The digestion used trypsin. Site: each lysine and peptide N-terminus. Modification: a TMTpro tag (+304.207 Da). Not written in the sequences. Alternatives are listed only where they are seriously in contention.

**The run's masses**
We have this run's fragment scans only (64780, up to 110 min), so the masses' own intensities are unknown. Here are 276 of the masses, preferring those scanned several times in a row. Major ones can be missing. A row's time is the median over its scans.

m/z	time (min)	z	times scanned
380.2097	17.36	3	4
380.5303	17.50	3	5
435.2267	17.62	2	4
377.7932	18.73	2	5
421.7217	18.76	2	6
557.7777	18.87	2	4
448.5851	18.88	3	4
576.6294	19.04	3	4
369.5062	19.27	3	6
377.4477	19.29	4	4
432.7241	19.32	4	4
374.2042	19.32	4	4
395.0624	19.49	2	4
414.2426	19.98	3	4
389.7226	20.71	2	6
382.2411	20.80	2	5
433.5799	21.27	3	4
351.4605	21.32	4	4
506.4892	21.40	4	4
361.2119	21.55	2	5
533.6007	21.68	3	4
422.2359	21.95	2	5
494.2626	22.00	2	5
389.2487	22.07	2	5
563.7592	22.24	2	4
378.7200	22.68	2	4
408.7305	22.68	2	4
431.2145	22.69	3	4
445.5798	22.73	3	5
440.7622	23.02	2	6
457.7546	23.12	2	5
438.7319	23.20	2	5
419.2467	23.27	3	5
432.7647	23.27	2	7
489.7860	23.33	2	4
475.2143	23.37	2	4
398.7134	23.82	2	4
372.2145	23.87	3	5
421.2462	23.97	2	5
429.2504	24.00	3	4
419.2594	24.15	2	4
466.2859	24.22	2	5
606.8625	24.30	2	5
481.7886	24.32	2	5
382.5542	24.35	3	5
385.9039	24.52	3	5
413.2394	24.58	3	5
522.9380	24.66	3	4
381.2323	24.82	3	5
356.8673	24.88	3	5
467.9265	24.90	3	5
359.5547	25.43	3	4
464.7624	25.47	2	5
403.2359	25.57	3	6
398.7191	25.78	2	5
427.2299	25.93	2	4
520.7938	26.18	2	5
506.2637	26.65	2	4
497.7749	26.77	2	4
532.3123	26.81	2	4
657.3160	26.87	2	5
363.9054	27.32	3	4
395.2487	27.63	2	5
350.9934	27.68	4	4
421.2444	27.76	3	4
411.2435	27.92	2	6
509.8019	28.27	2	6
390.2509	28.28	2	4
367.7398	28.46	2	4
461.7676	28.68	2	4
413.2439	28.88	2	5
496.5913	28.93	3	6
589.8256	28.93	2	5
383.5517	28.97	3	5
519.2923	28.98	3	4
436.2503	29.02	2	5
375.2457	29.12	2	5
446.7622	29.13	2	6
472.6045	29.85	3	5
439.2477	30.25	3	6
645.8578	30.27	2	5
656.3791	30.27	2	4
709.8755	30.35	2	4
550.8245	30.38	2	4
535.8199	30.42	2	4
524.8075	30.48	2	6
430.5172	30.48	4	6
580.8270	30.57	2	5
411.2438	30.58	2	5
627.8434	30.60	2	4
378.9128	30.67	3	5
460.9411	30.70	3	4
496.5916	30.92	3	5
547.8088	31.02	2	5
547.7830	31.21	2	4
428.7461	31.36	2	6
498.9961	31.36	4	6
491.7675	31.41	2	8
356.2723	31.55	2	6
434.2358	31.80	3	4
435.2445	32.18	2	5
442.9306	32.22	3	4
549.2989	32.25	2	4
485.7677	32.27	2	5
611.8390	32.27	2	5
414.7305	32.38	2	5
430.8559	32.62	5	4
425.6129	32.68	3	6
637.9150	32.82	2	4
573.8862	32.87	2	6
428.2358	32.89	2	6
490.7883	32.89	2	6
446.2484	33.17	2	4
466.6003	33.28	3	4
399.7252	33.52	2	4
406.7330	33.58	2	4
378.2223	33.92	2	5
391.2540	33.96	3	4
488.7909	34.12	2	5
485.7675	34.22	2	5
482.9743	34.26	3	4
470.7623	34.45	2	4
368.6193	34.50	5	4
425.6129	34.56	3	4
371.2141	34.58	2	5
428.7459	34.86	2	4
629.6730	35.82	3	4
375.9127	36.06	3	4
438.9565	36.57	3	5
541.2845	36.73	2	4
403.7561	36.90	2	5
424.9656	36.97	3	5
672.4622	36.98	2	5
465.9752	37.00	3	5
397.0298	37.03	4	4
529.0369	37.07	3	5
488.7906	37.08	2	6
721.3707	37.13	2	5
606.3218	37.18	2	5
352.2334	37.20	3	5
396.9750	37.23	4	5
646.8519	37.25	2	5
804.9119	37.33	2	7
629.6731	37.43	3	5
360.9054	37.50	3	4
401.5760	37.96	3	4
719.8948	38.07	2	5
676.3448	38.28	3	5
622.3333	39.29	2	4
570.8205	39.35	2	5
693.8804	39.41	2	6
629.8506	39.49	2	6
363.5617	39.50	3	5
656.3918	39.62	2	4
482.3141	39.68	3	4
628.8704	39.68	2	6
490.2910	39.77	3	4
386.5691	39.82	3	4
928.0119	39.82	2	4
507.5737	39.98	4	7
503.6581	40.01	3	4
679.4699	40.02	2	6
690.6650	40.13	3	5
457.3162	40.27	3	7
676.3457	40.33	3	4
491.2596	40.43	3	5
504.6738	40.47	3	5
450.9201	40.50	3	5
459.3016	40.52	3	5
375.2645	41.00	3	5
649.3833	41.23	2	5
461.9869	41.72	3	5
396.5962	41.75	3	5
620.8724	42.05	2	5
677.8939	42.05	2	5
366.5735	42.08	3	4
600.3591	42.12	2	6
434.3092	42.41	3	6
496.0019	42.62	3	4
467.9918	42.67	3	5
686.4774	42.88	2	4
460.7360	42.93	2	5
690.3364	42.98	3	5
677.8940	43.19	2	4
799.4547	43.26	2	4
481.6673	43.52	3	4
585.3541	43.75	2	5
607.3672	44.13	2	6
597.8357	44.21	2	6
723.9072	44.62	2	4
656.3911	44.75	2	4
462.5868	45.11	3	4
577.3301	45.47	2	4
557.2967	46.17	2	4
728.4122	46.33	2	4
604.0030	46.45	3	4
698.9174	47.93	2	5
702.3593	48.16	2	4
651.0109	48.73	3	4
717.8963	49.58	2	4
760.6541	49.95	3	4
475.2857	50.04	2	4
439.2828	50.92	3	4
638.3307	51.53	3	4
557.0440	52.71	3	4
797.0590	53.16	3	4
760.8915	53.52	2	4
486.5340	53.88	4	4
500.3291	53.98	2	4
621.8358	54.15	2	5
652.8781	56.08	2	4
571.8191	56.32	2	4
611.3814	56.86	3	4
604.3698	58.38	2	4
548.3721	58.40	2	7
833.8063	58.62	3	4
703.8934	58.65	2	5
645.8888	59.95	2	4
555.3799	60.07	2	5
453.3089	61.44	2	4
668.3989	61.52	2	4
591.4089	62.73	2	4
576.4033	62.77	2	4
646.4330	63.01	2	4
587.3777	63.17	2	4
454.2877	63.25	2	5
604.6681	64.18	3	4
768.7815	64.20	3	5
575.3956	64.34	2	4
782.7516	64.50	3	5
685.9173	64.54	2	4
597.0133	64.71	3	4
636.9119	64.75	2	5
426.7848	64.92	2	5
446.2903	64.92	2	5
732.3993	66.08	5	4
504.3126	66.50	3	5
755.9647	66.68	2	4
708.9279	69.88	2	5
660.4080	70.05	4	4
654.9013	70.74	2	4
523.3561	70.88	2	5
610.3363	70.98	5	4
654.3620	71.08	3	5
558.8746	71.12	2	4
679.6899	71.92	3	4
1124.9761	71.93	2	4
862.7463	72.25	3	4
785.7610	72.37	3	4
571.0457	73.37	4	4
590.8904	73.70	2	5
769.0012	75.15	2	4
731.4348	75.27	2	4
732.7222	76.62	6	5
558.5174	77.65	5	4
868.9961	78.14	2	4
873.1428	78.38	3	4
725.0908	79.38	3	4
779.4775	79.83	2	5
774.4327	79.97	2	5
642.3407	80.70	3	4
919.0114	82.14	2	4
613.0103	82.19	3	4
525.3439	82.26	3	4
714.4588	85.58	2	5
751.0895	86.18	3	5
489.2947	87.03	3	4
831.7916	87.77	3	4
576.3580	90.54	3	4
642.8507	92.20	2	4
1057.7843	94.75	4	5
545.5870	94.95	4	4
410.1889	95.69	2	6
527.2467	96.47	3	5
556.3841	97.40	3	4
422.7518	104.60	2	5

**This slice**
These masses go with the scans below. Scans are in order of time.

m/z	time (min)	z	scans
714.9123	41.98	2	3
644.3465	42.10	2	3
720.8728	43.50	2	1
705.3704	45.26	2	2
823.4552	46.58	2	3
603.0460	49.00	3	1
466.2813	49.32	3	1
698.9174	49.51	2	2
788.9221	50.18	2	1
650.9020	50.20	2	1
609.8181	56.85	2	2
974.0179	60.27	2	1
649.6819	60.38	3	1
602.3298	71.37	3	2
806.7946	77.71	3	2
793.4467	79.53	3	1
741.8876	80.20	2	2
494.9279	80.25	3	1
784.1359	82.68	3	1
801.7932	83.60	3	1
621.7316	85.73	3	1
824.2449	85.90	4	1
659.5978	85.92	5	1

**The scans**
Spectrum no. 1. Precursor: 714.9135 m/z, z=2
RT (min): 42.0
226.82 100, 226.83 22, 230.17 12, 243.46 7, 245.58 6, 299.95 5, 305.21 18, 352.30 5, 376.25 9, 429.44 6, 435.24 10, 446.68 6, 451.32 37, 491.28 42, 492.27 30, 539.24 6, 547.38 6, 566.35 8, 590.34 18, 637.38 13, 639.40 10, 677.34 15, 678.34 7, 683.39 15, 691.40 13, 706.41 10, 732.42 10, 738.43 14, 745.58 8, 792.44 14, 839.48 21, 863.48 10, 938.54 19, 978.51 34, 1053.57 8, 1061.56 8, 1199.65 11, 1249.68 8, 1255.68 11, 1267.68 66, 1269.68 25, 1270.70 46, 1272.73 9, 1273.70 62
Candidates:
1) ADVTTADK (99%)
Fragment matches: y1 = 451.32, y2 = 566.35, y3 = 637.38, y4 = 738.43, y5 = 839.48, y6 = 938.54, y7 = 1053.57, b1 = 376.25, b2 = 491.28, b3 = 590.34, b4 = 691.40, b5 = 792.44, b6 = 863.48, b7 = 978.51, precursor-NH3^2 = 706.41, tag ion = 305.21

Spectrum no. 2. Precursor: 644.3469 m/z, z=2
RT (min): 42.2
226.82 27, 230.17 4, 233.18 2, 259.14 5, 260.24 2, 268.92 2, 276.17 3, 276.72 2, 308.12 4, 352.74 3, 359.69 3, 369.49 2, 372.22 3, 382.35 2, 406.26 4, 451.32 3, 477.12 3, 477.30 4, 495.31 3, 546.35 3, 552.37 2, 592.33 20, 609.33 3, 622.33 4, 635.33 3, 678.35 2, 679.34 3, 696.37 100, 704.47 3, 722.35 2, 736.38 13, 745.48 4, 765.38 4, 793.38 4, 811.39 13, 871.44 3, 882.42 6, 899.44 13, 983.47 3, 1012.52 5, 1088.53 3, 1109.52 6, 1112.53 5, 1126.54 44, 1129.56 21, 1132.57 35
Candidates:
1) TAN[Deamidated]SGYLTR (99%)
Fragment matches: y2 = 276.17, y5 = 609.33, y6 = 696.37, y7 = 811.39, y8 = 882.42, b1 = 406.26, b2 = 477.30, b3 = 592.33, b5 = 736.38, b6 = 899.44, b7 = 1012.52, y2-NH3 = 259.14, y3-NH3 = 372.22, y6-H2O = 678.35, y6-NH3 = 679.34, y7-H2O = 793.38, a6 = 871.44, precursor-H2O^2 = 635.33, int SGY = 308.12

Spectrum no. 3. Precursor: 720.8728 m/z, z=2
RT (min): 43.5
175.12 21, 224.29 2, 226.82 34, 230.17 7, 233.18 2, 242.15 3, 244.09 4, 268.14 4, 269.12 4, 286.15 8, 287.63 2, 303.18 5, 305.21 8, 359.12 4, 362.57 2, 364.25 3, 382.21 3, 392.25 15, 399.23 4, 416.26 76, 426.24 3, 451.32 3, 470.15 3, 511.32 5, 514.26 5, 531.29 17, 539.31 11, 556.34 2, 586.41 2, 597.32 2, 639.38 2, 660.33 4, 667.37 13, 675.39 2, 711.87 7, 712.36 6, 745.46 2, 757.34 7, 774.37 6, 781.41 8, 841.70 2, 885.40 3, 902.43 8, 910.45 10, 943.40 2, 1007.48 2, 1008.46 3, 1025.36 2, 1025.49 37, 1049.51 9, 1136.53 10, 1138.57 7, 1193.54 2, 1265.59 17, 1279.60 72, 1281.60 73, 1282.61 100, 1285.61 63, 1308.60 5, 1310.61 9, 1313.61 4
Candidates:
1) SFQNEDLQR (99%)
Fragment matches: y1 = 175.12, y2 = 303.18, y3 = 416.26, y4 = 531.29, y5 = 660.33, y6 = 774.37, y7 = 902.43, y8 = 1049.51, b1 = 392.25, b2 = 539.31, b3 = 667.37, b4 = 781.41, b5 = 910.45, b6 = 1025.49, b7 = 1138.57, y2-NH3 = 286.15, y3-NH3 = 399.23, y4-NH3 = 514.26, y6-NH3 = 757.34, y7-NH3 = 885.40, b6-H2O = 1007.48, b6-NH3 = 1008.46, a1 = 364.25, a2 = 511.32, a3 = 639.38, precursor-H2O^2 = 711.87, precursor-NH3^2 = 712.36, int NED = 359.12, tag ion = 305.21

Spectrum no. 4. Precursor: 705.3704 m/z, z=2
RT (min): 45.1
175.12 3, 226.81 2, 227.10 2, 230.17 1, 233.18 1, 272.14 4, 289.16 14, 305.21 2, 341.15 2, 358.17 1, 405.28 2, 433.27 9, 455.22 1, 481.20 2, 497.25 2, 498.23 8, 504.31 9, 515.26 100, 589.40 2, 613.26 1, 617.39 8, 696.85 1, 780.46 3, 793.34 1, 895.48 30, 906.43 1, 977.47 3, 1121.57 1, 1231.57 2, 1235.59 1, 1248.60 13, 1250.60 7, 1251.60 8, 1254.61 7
Candidates:
1) QAIYDPENR (99%)
Fragment matches: y1 = 175.12, y2 = 289.16, y4 = 515.26, y6 = 793.34, y7 = 906.43, y8 = 977.47, b1 = 433.27, b2 = 504.31, b3 = 617.39, b4 = 780.46, b5 = 895.48, b7 = 1121.57, y2-NH3 = 272.14, y4-H2O = 497.25, y4-NH3 = 498.23, y5-NH3 = 613.26, a1 = 405.28, a3 = 589.40, precursor-NH3^2 = 696.85, int PE = 227.10, int PEN = 341.15, tag ion = 305.21

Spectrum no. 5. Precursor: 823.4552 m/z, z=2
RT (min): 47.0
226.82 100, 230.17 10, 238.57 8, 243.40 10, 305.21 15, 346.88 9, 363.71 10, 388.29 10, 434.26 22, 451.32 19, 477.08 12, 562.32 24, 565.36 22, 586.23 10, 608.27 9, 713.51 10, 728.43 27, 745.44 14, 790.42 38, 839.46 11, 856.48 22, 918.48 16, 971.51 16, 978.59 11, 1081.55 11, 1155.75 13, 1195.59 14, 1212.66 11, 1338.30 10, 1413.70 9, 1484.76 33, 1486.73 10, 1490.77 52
Candidates:
1) EQIN[Deamidated]QYNK (99%)
Fragment matches: y1 = 451.32, y2 = 565.36, y3 = 728.43, y4 = 856.48, y5 = 971.51, y7 = 1212.66, b1 = 434.26, b2 = 562.32, b4 = 790.42, b5 = 918.48, b6 = 1081.55, b7 = 1195.59, y4-NH3 = 839.46, tag ion = 305.21

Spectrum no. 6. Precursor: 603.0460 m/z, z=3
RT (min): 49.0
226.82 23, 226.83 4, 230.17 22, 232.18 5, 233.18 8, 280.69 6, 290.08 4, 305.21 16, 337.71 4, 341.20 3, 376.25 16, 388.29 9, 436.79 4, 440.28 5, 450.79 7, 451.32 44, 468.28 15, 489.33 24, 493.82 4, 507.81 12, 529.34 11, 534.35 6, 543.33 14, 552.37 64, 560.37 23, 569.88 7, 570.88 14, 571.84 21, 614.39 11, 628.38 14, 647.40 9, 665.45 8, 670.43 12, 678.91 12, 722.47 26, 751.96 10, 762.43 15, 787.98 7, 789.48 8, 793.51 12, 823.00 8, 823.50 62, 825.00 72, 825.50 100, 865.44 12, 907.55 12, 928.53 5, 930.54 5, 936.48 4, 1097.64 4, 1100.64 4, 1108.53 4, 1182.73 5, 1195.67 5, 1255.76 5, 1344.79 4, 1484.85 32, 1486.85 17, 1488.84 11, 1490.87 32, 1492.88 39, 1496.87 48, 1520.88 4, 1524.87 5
Candidates:
1) YKNAGITK (99%)
Fragment matches: y1 = 451.32, y2 = 552.37, y3 = 665.45, y4 = 722.47, y5 = 793.51, y6 = 907.55, y7^2 = 670.43, b1 = 468.28, b2^2 = 450.79, b3^2 = 507.81, b4^2 = 543.33, b5^2 = 571.84, b6 = 1255.76, b6^2 = 628.38, b7^2 = 678.91, y2-H2O = 534.35, a1 = 440.28, tag ion = 305.21

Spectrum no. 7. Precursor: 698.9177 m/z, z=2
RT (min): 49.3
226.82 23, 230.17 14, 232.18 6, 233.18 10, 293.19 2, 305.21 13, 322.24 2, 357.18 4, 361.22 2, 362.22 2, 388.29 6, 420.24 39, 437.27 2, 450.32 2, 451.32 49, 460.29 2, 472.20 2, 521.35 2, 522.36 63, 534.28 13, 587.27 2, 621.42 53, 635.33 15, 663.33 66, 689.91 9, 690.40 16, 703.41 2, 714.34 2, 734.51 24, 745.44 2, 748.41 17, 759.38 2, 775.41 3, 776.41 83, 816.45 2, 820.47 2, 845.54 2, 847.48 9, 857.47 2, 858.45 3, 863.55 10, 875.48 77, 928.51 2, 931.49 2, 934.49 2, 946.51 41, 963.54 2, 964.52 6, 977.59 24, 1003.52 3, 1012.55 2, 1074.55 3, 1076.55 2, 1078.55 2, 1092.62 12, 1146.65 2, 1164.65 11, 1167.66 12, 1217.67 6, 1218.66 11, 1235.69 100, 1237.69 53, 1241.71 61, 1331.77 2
Candidates:
1) DNEIVAK (99%)
Fragment matches: y1 = 451.32, y2 = 522.36, y3 = 621.42, y4 = 734.51, y5 = 863.55, y6 = 977.59, b1 = 420.24, b2 = 534.28, b3 = 663.33, b4 = 776.41, b5 = 875.48, b6 = 946.51, y5-H2O = 845.54, b4-NH3 = 759.38, b5-H2O = 857.47, b5-NH3 = 858.45, b6-H2O = 928.51, a3 = 635.33, a4 = 748.41, a5 = 847.48, precursor-H2O^2 = 689.91, precursor-NH3^2 = 690.40, int NEI = 357.18, tag ion = 305.21

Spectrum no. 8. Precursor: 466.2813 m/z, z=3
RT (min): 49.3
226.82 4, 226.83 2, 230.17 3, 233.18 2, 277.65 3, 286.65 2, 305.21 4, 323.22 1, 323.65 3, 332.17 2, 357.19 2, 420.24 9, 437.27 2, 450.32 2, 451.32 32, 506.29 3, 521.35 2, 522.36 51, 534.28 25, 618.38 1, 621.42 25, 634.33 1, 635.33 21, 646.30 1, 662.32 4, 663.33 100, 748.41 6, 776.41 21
The same neutral mass as scan 7, in a different charge state and at about the same time. Shared peaks include scan 7's b1, b2, b3, b4, y1, y2 and y3.
Candidates:
1) DNEIVAK (99%)
Fragment matches: y1 = 451.32, y2 = 522.36, y3 = 621.42, b1 = 420.24, b2 = 534.28, b3 = 663.33, b4 = 776.41, b3-NH3 = 646.30, a2 = 506.29, a3 = 635.33, a4 = 748.41, tag ion = 305.21

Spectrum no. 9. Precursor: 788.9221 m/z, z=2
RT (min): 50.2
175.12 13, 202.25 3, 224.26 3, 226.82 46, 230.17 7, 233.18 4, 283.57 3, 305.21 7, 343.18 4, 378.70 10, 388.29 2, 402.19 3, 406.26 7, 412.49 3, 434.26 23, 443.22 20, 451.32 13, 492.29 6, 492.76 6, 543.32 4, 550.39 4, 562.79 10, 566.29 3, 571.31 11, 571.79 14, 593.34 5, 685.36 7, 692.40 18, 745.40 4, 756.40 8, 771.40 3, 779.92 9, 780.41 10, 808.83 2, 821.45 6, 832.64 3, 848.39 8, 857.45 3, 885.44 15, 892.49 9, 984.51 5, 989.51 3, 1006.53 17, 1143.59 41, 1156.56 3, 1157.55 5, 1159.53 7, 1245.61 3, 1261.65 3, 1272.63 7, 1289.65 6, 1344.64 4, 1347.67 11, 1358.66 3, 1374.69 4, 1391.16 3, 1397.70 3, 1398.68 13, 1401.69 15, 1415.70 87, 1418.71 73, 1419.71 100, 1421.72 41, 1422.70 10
Candidates:
1) EHNAEVTGFIR (99%)
Fragment matches: y1 = 175.12, y4 = 492.29, y5 = 593.34, y6 = 692.40, y7 = 821.45, y8 = 892.49, y9 = 1006.53, y10 = 1143.59, b1 = 434.26, b2 = 571.31, b3 = 685.36, b4 = 756.40, b5 = 885.44, b5^2 = 443.22, b6 = 984.51, b6^2 = 492.76, b8^2 = 571.79, b9 = 1289.65, y9-NH3 = 989.51, b8-H2O^2 = 562.79, a1 = 406.26, a2 = 543.32, a5 = 857.45, a9 = 1261.65, precursor-H2O^2 = 779.92, precursor-NH3^2 = 780.41, tag ion = 305.21

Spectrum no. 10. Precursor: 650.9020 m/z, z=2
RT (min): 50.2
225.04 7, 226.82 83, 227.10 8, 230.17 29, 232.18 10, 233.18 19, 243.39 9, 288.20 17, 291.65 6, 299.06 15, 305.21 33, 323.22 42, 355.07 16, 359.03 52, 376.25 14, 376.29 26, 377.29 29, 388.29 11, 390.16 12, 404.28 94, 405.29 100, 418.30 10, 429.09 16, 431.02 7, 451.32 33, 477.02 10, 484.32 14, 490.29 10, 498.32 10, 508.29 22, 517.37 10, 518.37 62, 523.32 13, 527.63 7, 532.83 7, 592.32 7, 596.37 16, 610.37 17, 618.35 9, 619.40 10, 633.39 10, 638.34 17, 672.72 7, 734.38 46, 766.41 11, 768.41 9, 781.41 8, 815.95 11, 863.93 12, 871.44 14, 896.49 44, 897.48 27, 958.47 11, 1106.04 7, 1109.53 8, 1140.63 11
Candidates: unknown

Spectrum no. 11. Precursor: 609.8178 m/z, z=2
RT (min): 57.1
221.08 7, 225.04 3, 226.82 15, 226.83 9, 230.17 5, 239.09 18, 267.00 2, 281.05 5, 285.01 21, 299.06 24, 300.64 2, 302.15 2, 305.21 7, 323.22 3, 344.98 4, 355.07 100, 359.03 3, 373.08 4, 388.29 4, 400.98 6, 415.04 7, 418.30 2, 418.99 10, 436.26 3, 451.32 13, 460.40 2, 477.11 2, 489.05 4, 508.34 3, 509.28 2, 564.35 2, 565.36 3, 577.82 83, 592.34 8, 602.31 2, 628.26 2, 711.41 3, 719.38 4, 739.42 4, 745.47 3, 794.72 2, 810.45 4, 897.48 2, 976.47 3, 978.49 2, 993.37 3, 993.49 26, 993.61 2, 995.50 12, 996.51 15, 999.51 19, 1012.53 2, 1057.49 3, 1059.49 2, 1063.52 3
Candidates:
1) MGVFASM[Oxidation]R (90%)
Fragment matches: b1 = 436.26, b3 = 592.34, b4 = 739.42, b5 = 810.45, b6 = 897.48, y7-CH4SO = 719.38, a3 = 564.35, a4 = 711.41, precursor-CH4SO^2 = 577.82, tag ion = 305.21

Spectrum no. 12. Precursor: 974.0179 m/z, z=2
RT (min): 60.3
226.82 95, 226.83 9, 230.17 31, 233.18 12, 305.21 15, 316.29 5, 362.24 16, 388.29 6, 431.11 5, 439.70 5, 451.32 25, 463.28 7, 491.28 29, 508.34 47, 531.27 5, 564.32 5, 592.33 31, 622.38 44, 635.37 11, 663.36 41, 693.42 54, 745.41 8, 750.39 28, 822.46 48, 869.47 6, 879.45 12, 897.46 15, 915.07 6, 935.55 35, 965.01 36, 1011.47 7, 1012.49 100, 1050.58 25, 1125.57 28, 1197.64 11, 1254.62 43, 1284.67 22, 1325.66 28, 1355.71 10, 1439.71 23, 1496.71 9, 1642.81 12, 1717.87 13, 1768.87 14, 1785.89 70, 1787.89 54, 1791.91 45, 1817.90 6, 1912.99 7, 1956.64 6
Candidates:
1) GETASFDIEANGK (99%)
Fragment matches: y1 = 451.32, y2 = 508.34, y3 = 622.38, y4 = 693.42, y5 = 822.46, y6 = 935.55, y7 = 1050.58, y8 = 1197.64, y9 = 1284.67, y10 = 1355.71, b1 = 362.24, b2 = 491.28, b3 = 592.33, b4 = 663.36, b5 = 750.39, b6 = 897.46, b7 = 1012.49, b8 = 1125.57, b9 = 1254.62, b10 = 1325.66, b12 = 1496.71, b6-H2O = 879.45, a2 = 463.28, a4 = 635.37, precursor-H2O^2 = 965.01, tag ion = 305.21

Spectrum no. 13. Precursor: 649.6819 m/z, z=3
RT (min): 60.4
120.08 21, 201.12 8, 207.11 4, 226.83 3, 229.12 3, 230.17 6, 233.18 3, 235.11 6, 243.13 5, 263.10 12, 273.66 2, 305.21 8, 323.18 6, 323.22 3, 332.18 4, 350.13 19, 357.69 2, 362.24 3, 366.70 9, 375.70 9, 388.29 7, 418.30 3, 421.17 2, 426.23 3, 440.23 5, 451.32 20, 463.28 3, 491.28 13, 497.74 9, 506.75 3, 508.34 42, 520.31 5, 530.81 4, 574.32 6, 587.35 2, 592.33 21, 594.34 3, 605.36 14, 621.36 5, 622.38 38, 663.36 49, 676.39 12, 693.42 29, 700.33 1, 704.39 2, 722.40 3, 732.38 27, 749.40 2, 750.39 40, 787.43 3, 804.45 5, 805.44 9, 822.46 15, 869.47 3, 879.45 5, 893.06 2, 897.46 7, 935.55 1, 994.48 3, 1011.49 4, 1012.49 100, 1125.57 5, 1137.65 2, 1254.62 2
The same neutral mass as scan 12, in a different charge state and at about the same time. The peaks in common include scan 12's b8, b9, y1, y2, y3, y4, y5 and y6.
Candidates:
1) GETASFDIEANGK (99%)
Fragment matches: y1 = 451.32, y2 = 508.34, y3 = 622.38, y4 = 693.42, y5 = 822.46, y6 = 935.55, b1 = 362.24, b2 = 491.28, b3 = 592.33, b4 = 663.36, b5 = 750.39, b6 = 897.46, b7 = 1012.49, b8 = 1125.57, b9 = 1254.62, y3-NH3 = 605.36, y4-NH3 = 676.39, y5-H2O = 804.45, y5-NH3 = 805.44, b3-H2O = 574.32, b5-H2O = 732.38, b6-H2O = 879.45, b7-H2O = 994.48, a2 = 463.28, a5 = 722.40, a6 = 869.47, int DI-CO = 201.12, int SF-CO = 207.11, int DI = 229.12, int SF = 235.11, int IE = 243.13, int FD = 263.10, int SFD = 350.13, int ASFD = 421.17, Imm-F = 120.08, tag ion = 305.21

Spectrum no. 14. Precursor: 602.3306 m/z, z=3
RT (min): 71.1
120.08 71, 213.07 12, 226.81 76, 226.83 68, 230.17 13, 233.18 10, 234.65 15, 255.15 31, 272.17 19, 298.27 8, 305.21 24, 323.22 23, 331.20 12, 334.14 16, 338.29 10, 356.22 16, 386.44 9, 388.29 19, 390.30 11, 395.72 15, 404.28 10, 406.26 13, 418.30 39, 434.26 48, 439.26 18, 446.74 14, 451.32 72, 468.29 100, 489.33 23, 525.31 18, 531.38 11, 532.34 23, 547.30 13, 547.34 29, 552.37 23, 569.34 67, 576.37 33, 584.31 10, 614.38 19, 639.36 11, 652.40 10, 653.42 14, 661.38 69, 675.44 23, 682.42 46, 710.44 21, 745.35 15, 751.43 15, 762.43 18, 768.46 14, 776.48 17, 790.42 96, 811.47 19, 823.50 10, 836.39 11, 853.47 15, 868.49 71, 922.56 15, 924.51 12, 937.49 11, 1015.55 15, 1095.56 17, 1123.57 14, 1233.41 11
Candidates:
1) EINQ[Deamidated]FGEITPVPR (99%)
Fragment matches: y2 = 272.17, y4 = 468.29, y4^2 = 234.65, y5 = 569.34, y6 = 682.42, y7 = 811.47, y8 = 868.49, y9 = 1015.55, b1 = 434.26, b2 = 547.34, b3 = 661.38, b4 = 790.42, b5 = 937.49, y2-NH3 = 255.15, a1 = 406.26, a4 = 762.43, int Q[Deamidated]FG = 334.14, Imm-F = 120.08, tag ion = 305.21

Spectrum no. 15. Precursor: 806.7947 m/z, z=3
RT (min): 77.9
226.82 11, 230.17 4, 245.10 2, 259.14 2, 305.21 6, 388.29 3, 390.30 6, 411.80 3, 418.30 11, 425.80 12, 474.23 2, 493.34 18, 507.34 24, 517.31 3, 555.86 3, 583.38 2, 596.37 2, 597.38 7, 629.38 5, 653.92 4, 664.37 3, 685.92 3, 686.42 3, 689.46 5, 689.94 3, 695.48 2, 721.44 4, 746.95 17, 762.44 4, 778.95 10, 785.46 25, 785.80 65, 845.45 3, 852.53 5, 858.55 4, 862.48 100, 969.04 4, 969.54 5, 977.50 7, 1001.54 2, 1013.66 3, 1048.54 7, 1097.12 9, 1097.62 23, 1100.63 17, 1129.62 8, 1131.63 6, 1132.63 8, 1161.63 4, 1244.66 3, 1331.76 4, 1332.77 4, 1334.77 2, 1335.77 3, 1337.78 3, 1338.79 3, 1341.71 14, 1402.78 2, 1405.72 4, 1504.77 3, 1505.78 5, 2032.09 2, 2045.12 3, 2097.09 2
Candidates:
1) IKYPM[Oxidation]LADPTFQLTR (99%)
Fragment matches: y4 = 517.31, y5 = 664.37, y7 = 862.48, y8 = 977.50, y9 = 1048.54, y10 = 1161.63, y12 = 1405.72, b1 = 418.30, b2^2 = 425.80, b3 = 1013.66, b3^2 = 507.34, b4^2 = 555.86, b5^2 = 629.38, b6^2 = 685.92, b7^2 = 721.44, b8^2 = 778.95, y2-NH3 = 259.14, y7-NH3 = 845.45, y11-CH4SO = 1244.66, y12-CH4SO = 1341.71, y13-CH4SO = 1504.77, a1 = 390.30, precursor-CH4SO^3 = 785.46, int PTFQ = 474.23, tag ion = 305.21, b6^2 isotope = 686.42, precursor-CH4SO^3 isotope = 785.80, y13-CH4SO isotope = 1505.78

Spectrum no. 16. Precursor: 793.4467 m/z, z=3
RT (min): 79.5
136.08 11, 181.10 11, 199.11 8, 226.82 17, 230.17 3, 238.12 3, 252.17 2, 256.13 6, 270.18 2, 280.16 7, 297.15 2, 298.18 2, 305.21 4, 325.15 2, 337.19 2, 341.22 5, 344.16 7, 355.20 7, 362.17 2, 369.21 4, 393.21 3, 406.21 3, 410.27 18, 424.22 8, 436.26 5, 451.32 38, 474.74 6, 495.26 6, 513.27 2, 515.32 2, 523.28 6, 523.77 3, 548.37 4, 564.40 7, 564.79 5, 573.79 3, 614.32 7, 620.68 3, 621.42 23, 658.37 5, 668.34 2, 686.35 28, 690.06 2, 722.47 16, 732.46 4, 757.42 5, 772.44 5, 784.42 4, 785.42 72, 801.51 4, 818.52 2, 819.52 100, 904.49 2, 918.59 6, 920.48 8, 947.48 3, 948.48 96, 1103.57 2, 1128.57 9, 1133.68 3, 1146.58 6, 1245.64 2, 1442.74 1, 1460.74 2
Candidates:
1) MSYVYPTVGSAVPTGIK (99%)
Fragment matches: y1 = 451.32, y2 = 564.40, y3 = 621.42, y4 = 722.47, y5 = 819.52, y5^2 = 410.27, y6 = 918.59, y9 = 1133.68, b1 = 436.26, b2 = 523.28, b3 = 686.35, b4 = 785.42, b5 = 948.48, b7 = 1146.58, b8 = 1245.64, b11 = 1460.74, y5-H2O = 801.51, b3-H2O = 668.34, b7-H2O = 1128.57, a4 = 757.42, a5 = 920.48, int PT-H2O = 181.10, int PT = 199.11, int PTG-H2O = 238.12, int PTG = 256.13, int PTV-H2O = 280.16, int PTV = 298.18, int YPT-H2O = 344.16, int PTVG = 355.20, int YPT = 362.17, int AVPT = 369.21, int PTVGSA = 513.27, Imm-Y = 136.08, tag ion = 305.21

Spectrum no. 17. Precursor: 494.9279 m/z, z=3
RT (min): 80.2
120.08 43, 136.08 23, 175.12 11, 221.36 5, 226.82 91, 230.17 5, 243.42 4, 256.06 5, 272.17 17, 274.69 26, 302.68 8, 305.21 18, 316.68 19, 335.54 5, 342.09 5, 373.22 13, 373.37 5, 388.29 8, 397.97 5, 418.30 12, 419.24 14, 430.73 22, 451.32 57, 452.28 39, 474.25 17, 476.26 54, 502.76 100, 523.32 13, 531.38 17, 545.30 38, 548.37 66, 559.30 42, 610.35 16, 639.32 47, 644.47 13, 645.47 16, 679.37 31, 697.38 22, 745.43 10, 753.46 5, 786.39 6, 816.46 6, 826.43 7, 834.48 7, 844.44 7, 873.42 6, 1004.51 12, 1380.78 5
Candidates:
1) FASSFYGPFR (99%)
Fragment matches: y1 = 175.12, y3 = 419.24, y4 = 476.26, y5 = 639.32, y6 = 786.39, y7 = 873.42, b1 = 452.28, b2 = 523.32, b3 = 610.35, b4 = 697.38, b5 = 844.44, b4-H2O = 679.37, b5-H2O = 826.43, a5 = 816.46, Imm-F = 120.08, Imm-Y = 136.08, tag ion = 305.21

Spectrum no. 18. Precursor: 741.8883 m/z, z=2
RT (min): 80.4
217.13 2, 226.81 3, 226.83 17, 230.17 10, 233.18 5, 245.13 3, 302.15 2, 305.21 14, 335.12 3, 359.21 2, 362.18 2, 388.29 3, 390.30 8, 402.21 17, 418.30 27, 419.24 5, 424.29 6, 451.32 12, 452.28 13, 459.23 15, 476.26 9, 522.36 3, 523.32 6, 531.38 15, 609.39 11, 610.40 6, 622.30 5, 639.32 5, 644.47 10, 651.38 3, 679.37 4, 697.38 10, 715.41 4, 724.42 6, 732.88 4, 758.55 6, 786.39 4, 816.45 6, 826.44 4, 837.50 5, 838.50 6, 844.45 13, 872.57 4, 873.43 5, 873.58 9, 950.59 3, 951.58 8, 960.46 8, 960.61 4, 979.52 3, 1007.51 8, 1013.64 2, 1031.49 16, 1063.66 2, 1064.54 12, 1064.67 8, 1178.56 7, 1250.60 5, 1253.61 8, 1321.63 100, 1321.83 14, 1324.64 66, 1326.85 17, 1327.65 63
The same neutral mass as scan 17, at another charge and at about the same time. Shared peaks include that scan's b2, b4, b5, y3, y4, y5, y6 and y7.
Candidates:
1) FASSFYGPFR (99%)
Fragment matches: y3 = 419.24, y4 = 476.26, y5 = 639.32, y6 = 786.39, y7 = 873.43, y8 = 960.46, y9 = 1031.49, b1 = 452.28, b2 = 523.32, b4 = 697.38, b5 = 844.45, b6 = 1007.51, b7 = 1064.54, y3-NH3 = 402.21, y4-NH3 = 459.23, y5-NH3 = 622.30, b4-H2O = 679.37, b5-H2O = 826.44, a1 = 424.29, a5 = 816.45, a6 = 979.52, precursor-H2O^2 = 732.88, int GPF = 302.15, tag ion = 305.21
Another precursor seems to contribute: IILLDSAK (2+), giving y1 = 451.32, y2 = 522.36, b2 = 531.38, y3 = 609.39, b3 = 644.47, y4 = 724.42, y5 = 837.50, b5 = 872.57, y6 = 950.59, y7 = 1063.66

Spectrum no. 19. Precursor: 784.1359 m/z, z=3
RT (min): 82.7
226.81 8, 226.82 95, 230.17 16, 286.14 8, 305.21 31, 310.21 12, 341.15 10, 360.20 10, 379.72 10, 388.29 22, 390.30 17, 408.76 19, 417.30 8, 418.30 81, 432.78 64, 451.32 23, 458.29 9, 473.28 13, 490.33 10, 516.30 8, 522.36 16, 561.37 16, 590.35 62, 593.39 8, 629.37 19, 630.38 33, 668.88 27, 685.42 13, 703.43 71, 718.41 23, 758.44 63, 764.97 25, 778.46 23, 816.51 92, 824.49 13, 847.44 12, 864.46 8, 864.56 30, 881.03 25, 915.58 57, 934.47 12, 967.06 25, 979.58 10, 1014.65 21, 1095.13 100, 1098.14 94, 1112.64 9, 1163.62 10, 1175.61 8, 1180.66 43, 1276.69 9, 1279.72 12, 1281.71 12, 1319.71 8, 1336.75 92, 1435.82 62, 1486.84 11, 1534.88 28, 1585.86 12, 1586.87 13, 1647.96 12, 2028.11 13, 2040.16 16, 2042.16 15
Candidates:
1) LGDLLVVGVNSDASVKR (99%)
Fragment matches: y5 = 864.56, y5^2 = 432.78, y6 = 979.58, y8 = 1180.66, y9 = 1279.72, y10 = 1336.75, y10^2 = 668.88, y11 = 1435.82, y11^2 = 718.41, y12 = 1534.88, y13 = 1647.96, y13^2 = 824.49, y14^2 = 881.03, y16^2 = 967.06, b1 = 418.30, b3 = 590.35, b4 = 703.43, b5 = 816.51, b6 = 915.58, b7 = 1014.65, b12 = 1486.84, y10-NH3 = 1319.71, b4-H2O = 685.42, a1 = 390.30, precursor-NH3^3 = 778.46, int GDL = 286.14, tag ion = 305.21

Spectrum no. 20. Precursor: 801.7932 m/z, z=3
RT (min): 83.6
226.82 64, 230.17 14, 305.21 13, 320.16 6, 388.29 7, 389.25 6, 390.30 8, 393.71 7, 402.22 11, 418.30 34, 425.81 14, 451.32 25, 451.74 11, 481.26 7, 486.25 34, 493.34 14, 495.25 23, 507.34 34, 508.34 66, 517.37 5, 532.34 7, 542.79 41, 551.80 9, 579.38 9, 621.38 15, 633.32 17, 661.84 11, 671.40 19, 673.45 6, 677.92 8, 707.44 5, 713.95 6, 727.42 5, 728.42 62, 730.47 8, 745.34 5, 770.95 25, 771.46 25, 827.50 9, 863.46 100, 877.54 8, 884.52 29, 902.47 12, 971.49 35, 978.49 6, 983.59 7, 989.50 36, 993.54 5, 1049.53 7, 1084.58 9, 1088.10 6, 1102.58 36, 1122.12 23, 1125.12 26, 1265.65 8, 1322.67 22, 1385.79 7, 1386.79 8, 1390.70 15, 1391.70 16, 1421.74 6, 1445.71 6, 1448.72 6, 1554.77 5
Compared with scan 15, this peptide measures about 15.00 Da lighter. Shared peaks include that scan's b1, b2^2 and b3^2. Shifted by that mass: that scan's y12 to 1390.70.
Candidates:
1) IKYPMLADPTFQ[Deamidated]LTR (95%)
Fragment matches: y3 = 389.25, y7 = 863.46, y8 = 978.49, y9 = 1049.53, y12 = 1390.70, y14^2 = 993.54, b1 = 418.30, b2^2 = 425.81, b3^2 = 507.34, b5^2 = 621.38, b6^2 = 677.92, b8^2 = 770.95, a1 = 390.30, tag ion = 305.21, b8^2 isotope = 771.46, y12 isotope = 1391.70

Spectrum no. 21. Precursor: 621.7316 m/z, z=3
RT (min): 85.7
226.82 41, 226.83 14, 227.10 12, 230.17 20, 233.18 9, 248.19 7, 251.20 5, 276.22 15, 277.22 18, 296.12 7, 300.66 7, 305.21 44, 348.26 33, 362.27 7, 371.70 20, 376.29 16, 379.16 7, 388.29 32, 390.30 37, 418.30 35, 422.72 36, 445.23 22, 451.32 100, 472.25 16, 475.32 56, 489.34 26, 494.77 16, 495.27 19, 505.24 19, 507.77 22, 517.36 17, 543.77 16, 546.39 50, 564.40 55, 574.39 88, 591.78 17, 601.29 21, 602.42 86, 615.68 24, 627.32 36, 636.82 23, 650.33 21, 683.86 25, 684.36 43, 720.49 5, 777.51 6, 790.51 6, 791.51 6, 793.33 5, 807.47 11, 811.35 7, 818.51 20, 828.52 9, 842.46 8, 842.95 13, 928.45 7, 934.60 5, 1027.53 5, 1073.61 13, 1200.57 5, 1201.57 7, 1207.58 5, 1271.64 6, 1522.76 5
Candidates:
1) LAIPESTGLLIK (99%)
Fragment matches: y1 = 451.32, y2 = 564.40, b1 = 418.30, b2 = 489.34, b3 = 602.42, b5 = 828.52, b8 = 1073.61, y2-H2O = 546.39, a1 = 390.30, tag ion = 305.21

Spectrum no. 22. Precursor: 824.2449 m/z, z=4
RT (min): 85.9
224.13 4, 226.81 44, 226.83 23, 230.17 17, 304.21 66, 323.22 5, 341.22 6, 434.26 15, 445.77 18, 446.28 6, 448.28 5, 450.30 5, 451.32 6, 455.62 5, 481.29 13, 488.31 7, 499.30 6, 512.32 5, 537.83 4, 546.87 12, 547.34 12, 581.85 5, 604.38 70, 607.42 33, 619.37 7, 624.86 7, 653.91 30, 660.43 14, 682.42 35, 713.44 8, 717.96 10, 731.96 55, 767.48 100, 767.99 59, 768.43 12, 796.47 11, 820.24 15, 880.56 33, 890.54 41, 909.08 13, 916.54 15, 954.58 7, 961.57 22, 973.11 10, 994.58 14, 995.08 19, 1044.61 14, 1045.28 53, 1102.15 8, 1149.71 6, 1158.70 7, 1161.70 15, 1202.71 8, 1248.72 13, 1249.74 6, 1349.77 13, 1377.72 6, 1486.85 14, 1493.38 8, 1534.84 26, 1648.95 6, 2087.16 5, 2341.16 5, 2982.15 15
Candidates:
1) EIIKDVGVAIIGQTSSLAPADKR (99%)
Fragment matches: y2 = 607.42, y2^2 = 304.21, y5 = 890.54, y5^2 = 445.77, y6 = 961.57, y6^2 = 481.29, y7^2 = 537.83, y8 = 1161.70, y9 = 1248.72, y9^2 = 624.86, y10 = 1349.77, y12 = 1534.84, y15^2 = 916.54, y17^2 = 994.58, b1 = 434.26, b2 = 547.34, b3 = 660.43, b4^2 = 546.87, b5^2 = 604.38, b6^2 = 653.91, b7^2 = 682.42, b8^2 = 731.96, b9^2 = 767.48, b11^2 = 880.56, b12^2 = 909.08, b13^2 = 973.11, b18^2 = 1202.71, b16-NH3^2 = 1102.15, int GVAI = 341.22, y17^2 isotope = 995.08

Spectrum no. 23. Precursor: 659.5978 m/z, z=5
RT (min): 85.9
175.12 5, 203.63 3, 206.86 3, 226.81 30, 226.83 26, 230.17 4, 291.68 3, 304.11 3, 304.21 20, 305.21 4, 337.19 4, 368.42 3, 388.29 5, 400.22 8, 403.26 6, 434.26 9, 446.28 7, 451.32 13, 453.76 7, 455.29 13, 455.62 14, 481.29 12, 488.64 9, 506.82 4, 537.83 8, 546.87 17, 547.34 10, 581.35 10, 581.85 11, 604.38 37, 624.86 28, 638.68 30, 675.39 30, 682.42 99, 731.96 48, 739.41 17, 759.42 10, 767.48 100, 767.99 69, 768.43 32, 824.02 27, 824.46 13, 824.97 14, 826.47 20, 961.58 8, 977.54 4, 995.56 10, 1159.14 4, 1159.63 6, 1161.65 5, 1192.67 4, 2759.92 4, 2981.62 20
The same neutral mass as scan 22, in a different charge state and at about the same time. The peaks in common include that scan's b7^2, b8^2, b9^2, y2^2, y6, y6^2, y7^2 and y9^2.
Candidates:
1) EIIKDVGVAIIGQTSSLAPADKR (99%)
Fragment matches: y1 = 175.12, y2^2 = 304.21, y6 = 961.58, y6^2 = 481.29, y7^2 = 537.83, y8^2 = 581.35, y9^2 = 624.86, y10^2 = 675.39, y11^2 = 739.41, y13^2 = 824.46, b1 = 434.26, b2 = 547.34, b4^2 = 546.87, b5^2 = 604.38, b7^2 = 682.42, b8^2 = 731.96, b9^2 = 767.48, b10^2 = 824.02, int IGQT = 400.22, tag ion = 305.21, y8^2 isotope = 581.85

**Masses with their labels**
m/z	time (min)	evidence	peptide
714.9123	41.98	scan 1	ADVTTADK
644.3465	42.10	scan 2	TAN[Deamidated]SGYLTR
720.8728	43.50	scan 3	SFQNEDLQR
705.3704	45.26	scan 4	QAIYDPENR
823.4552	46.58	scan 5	EQIN[Deamidated]QYNK
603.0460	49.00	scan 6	YKNAGITK
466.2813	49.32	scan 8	DNEIVAK
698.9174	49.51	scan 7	DNEIVAK
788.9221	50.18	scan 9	EHNAEVTGFIR
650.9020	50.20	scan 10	not assigned
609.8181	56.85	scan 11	MGVFASM[Oxidation]R
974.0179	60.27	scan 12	GETASFDIEANGK
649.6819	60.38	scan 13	GETASFDIEANGK
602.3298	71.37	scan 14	EINQ[Deamidated]FGEITPVPR
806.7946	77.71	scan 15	IKYPM[Oxidation]LADPTFQLTR
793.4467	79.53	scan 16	MSYVYPTVGSAVPTGIK
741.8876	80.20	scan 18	FASSFYGPFR
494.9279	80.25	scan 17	FASSFYGPFR
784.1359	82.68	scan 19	LGDLLVVGVNSDASVKR
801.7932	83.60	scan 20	IKYPMLADPTFQ[Deamidated]LTR
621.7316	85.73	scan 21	LAIPESTGLLIK
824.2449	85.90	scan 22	EIIKDVGVAIIGQTSSLAPADKR
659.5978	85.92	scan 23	EIIKDVGVAIIGQTSSLAPADKR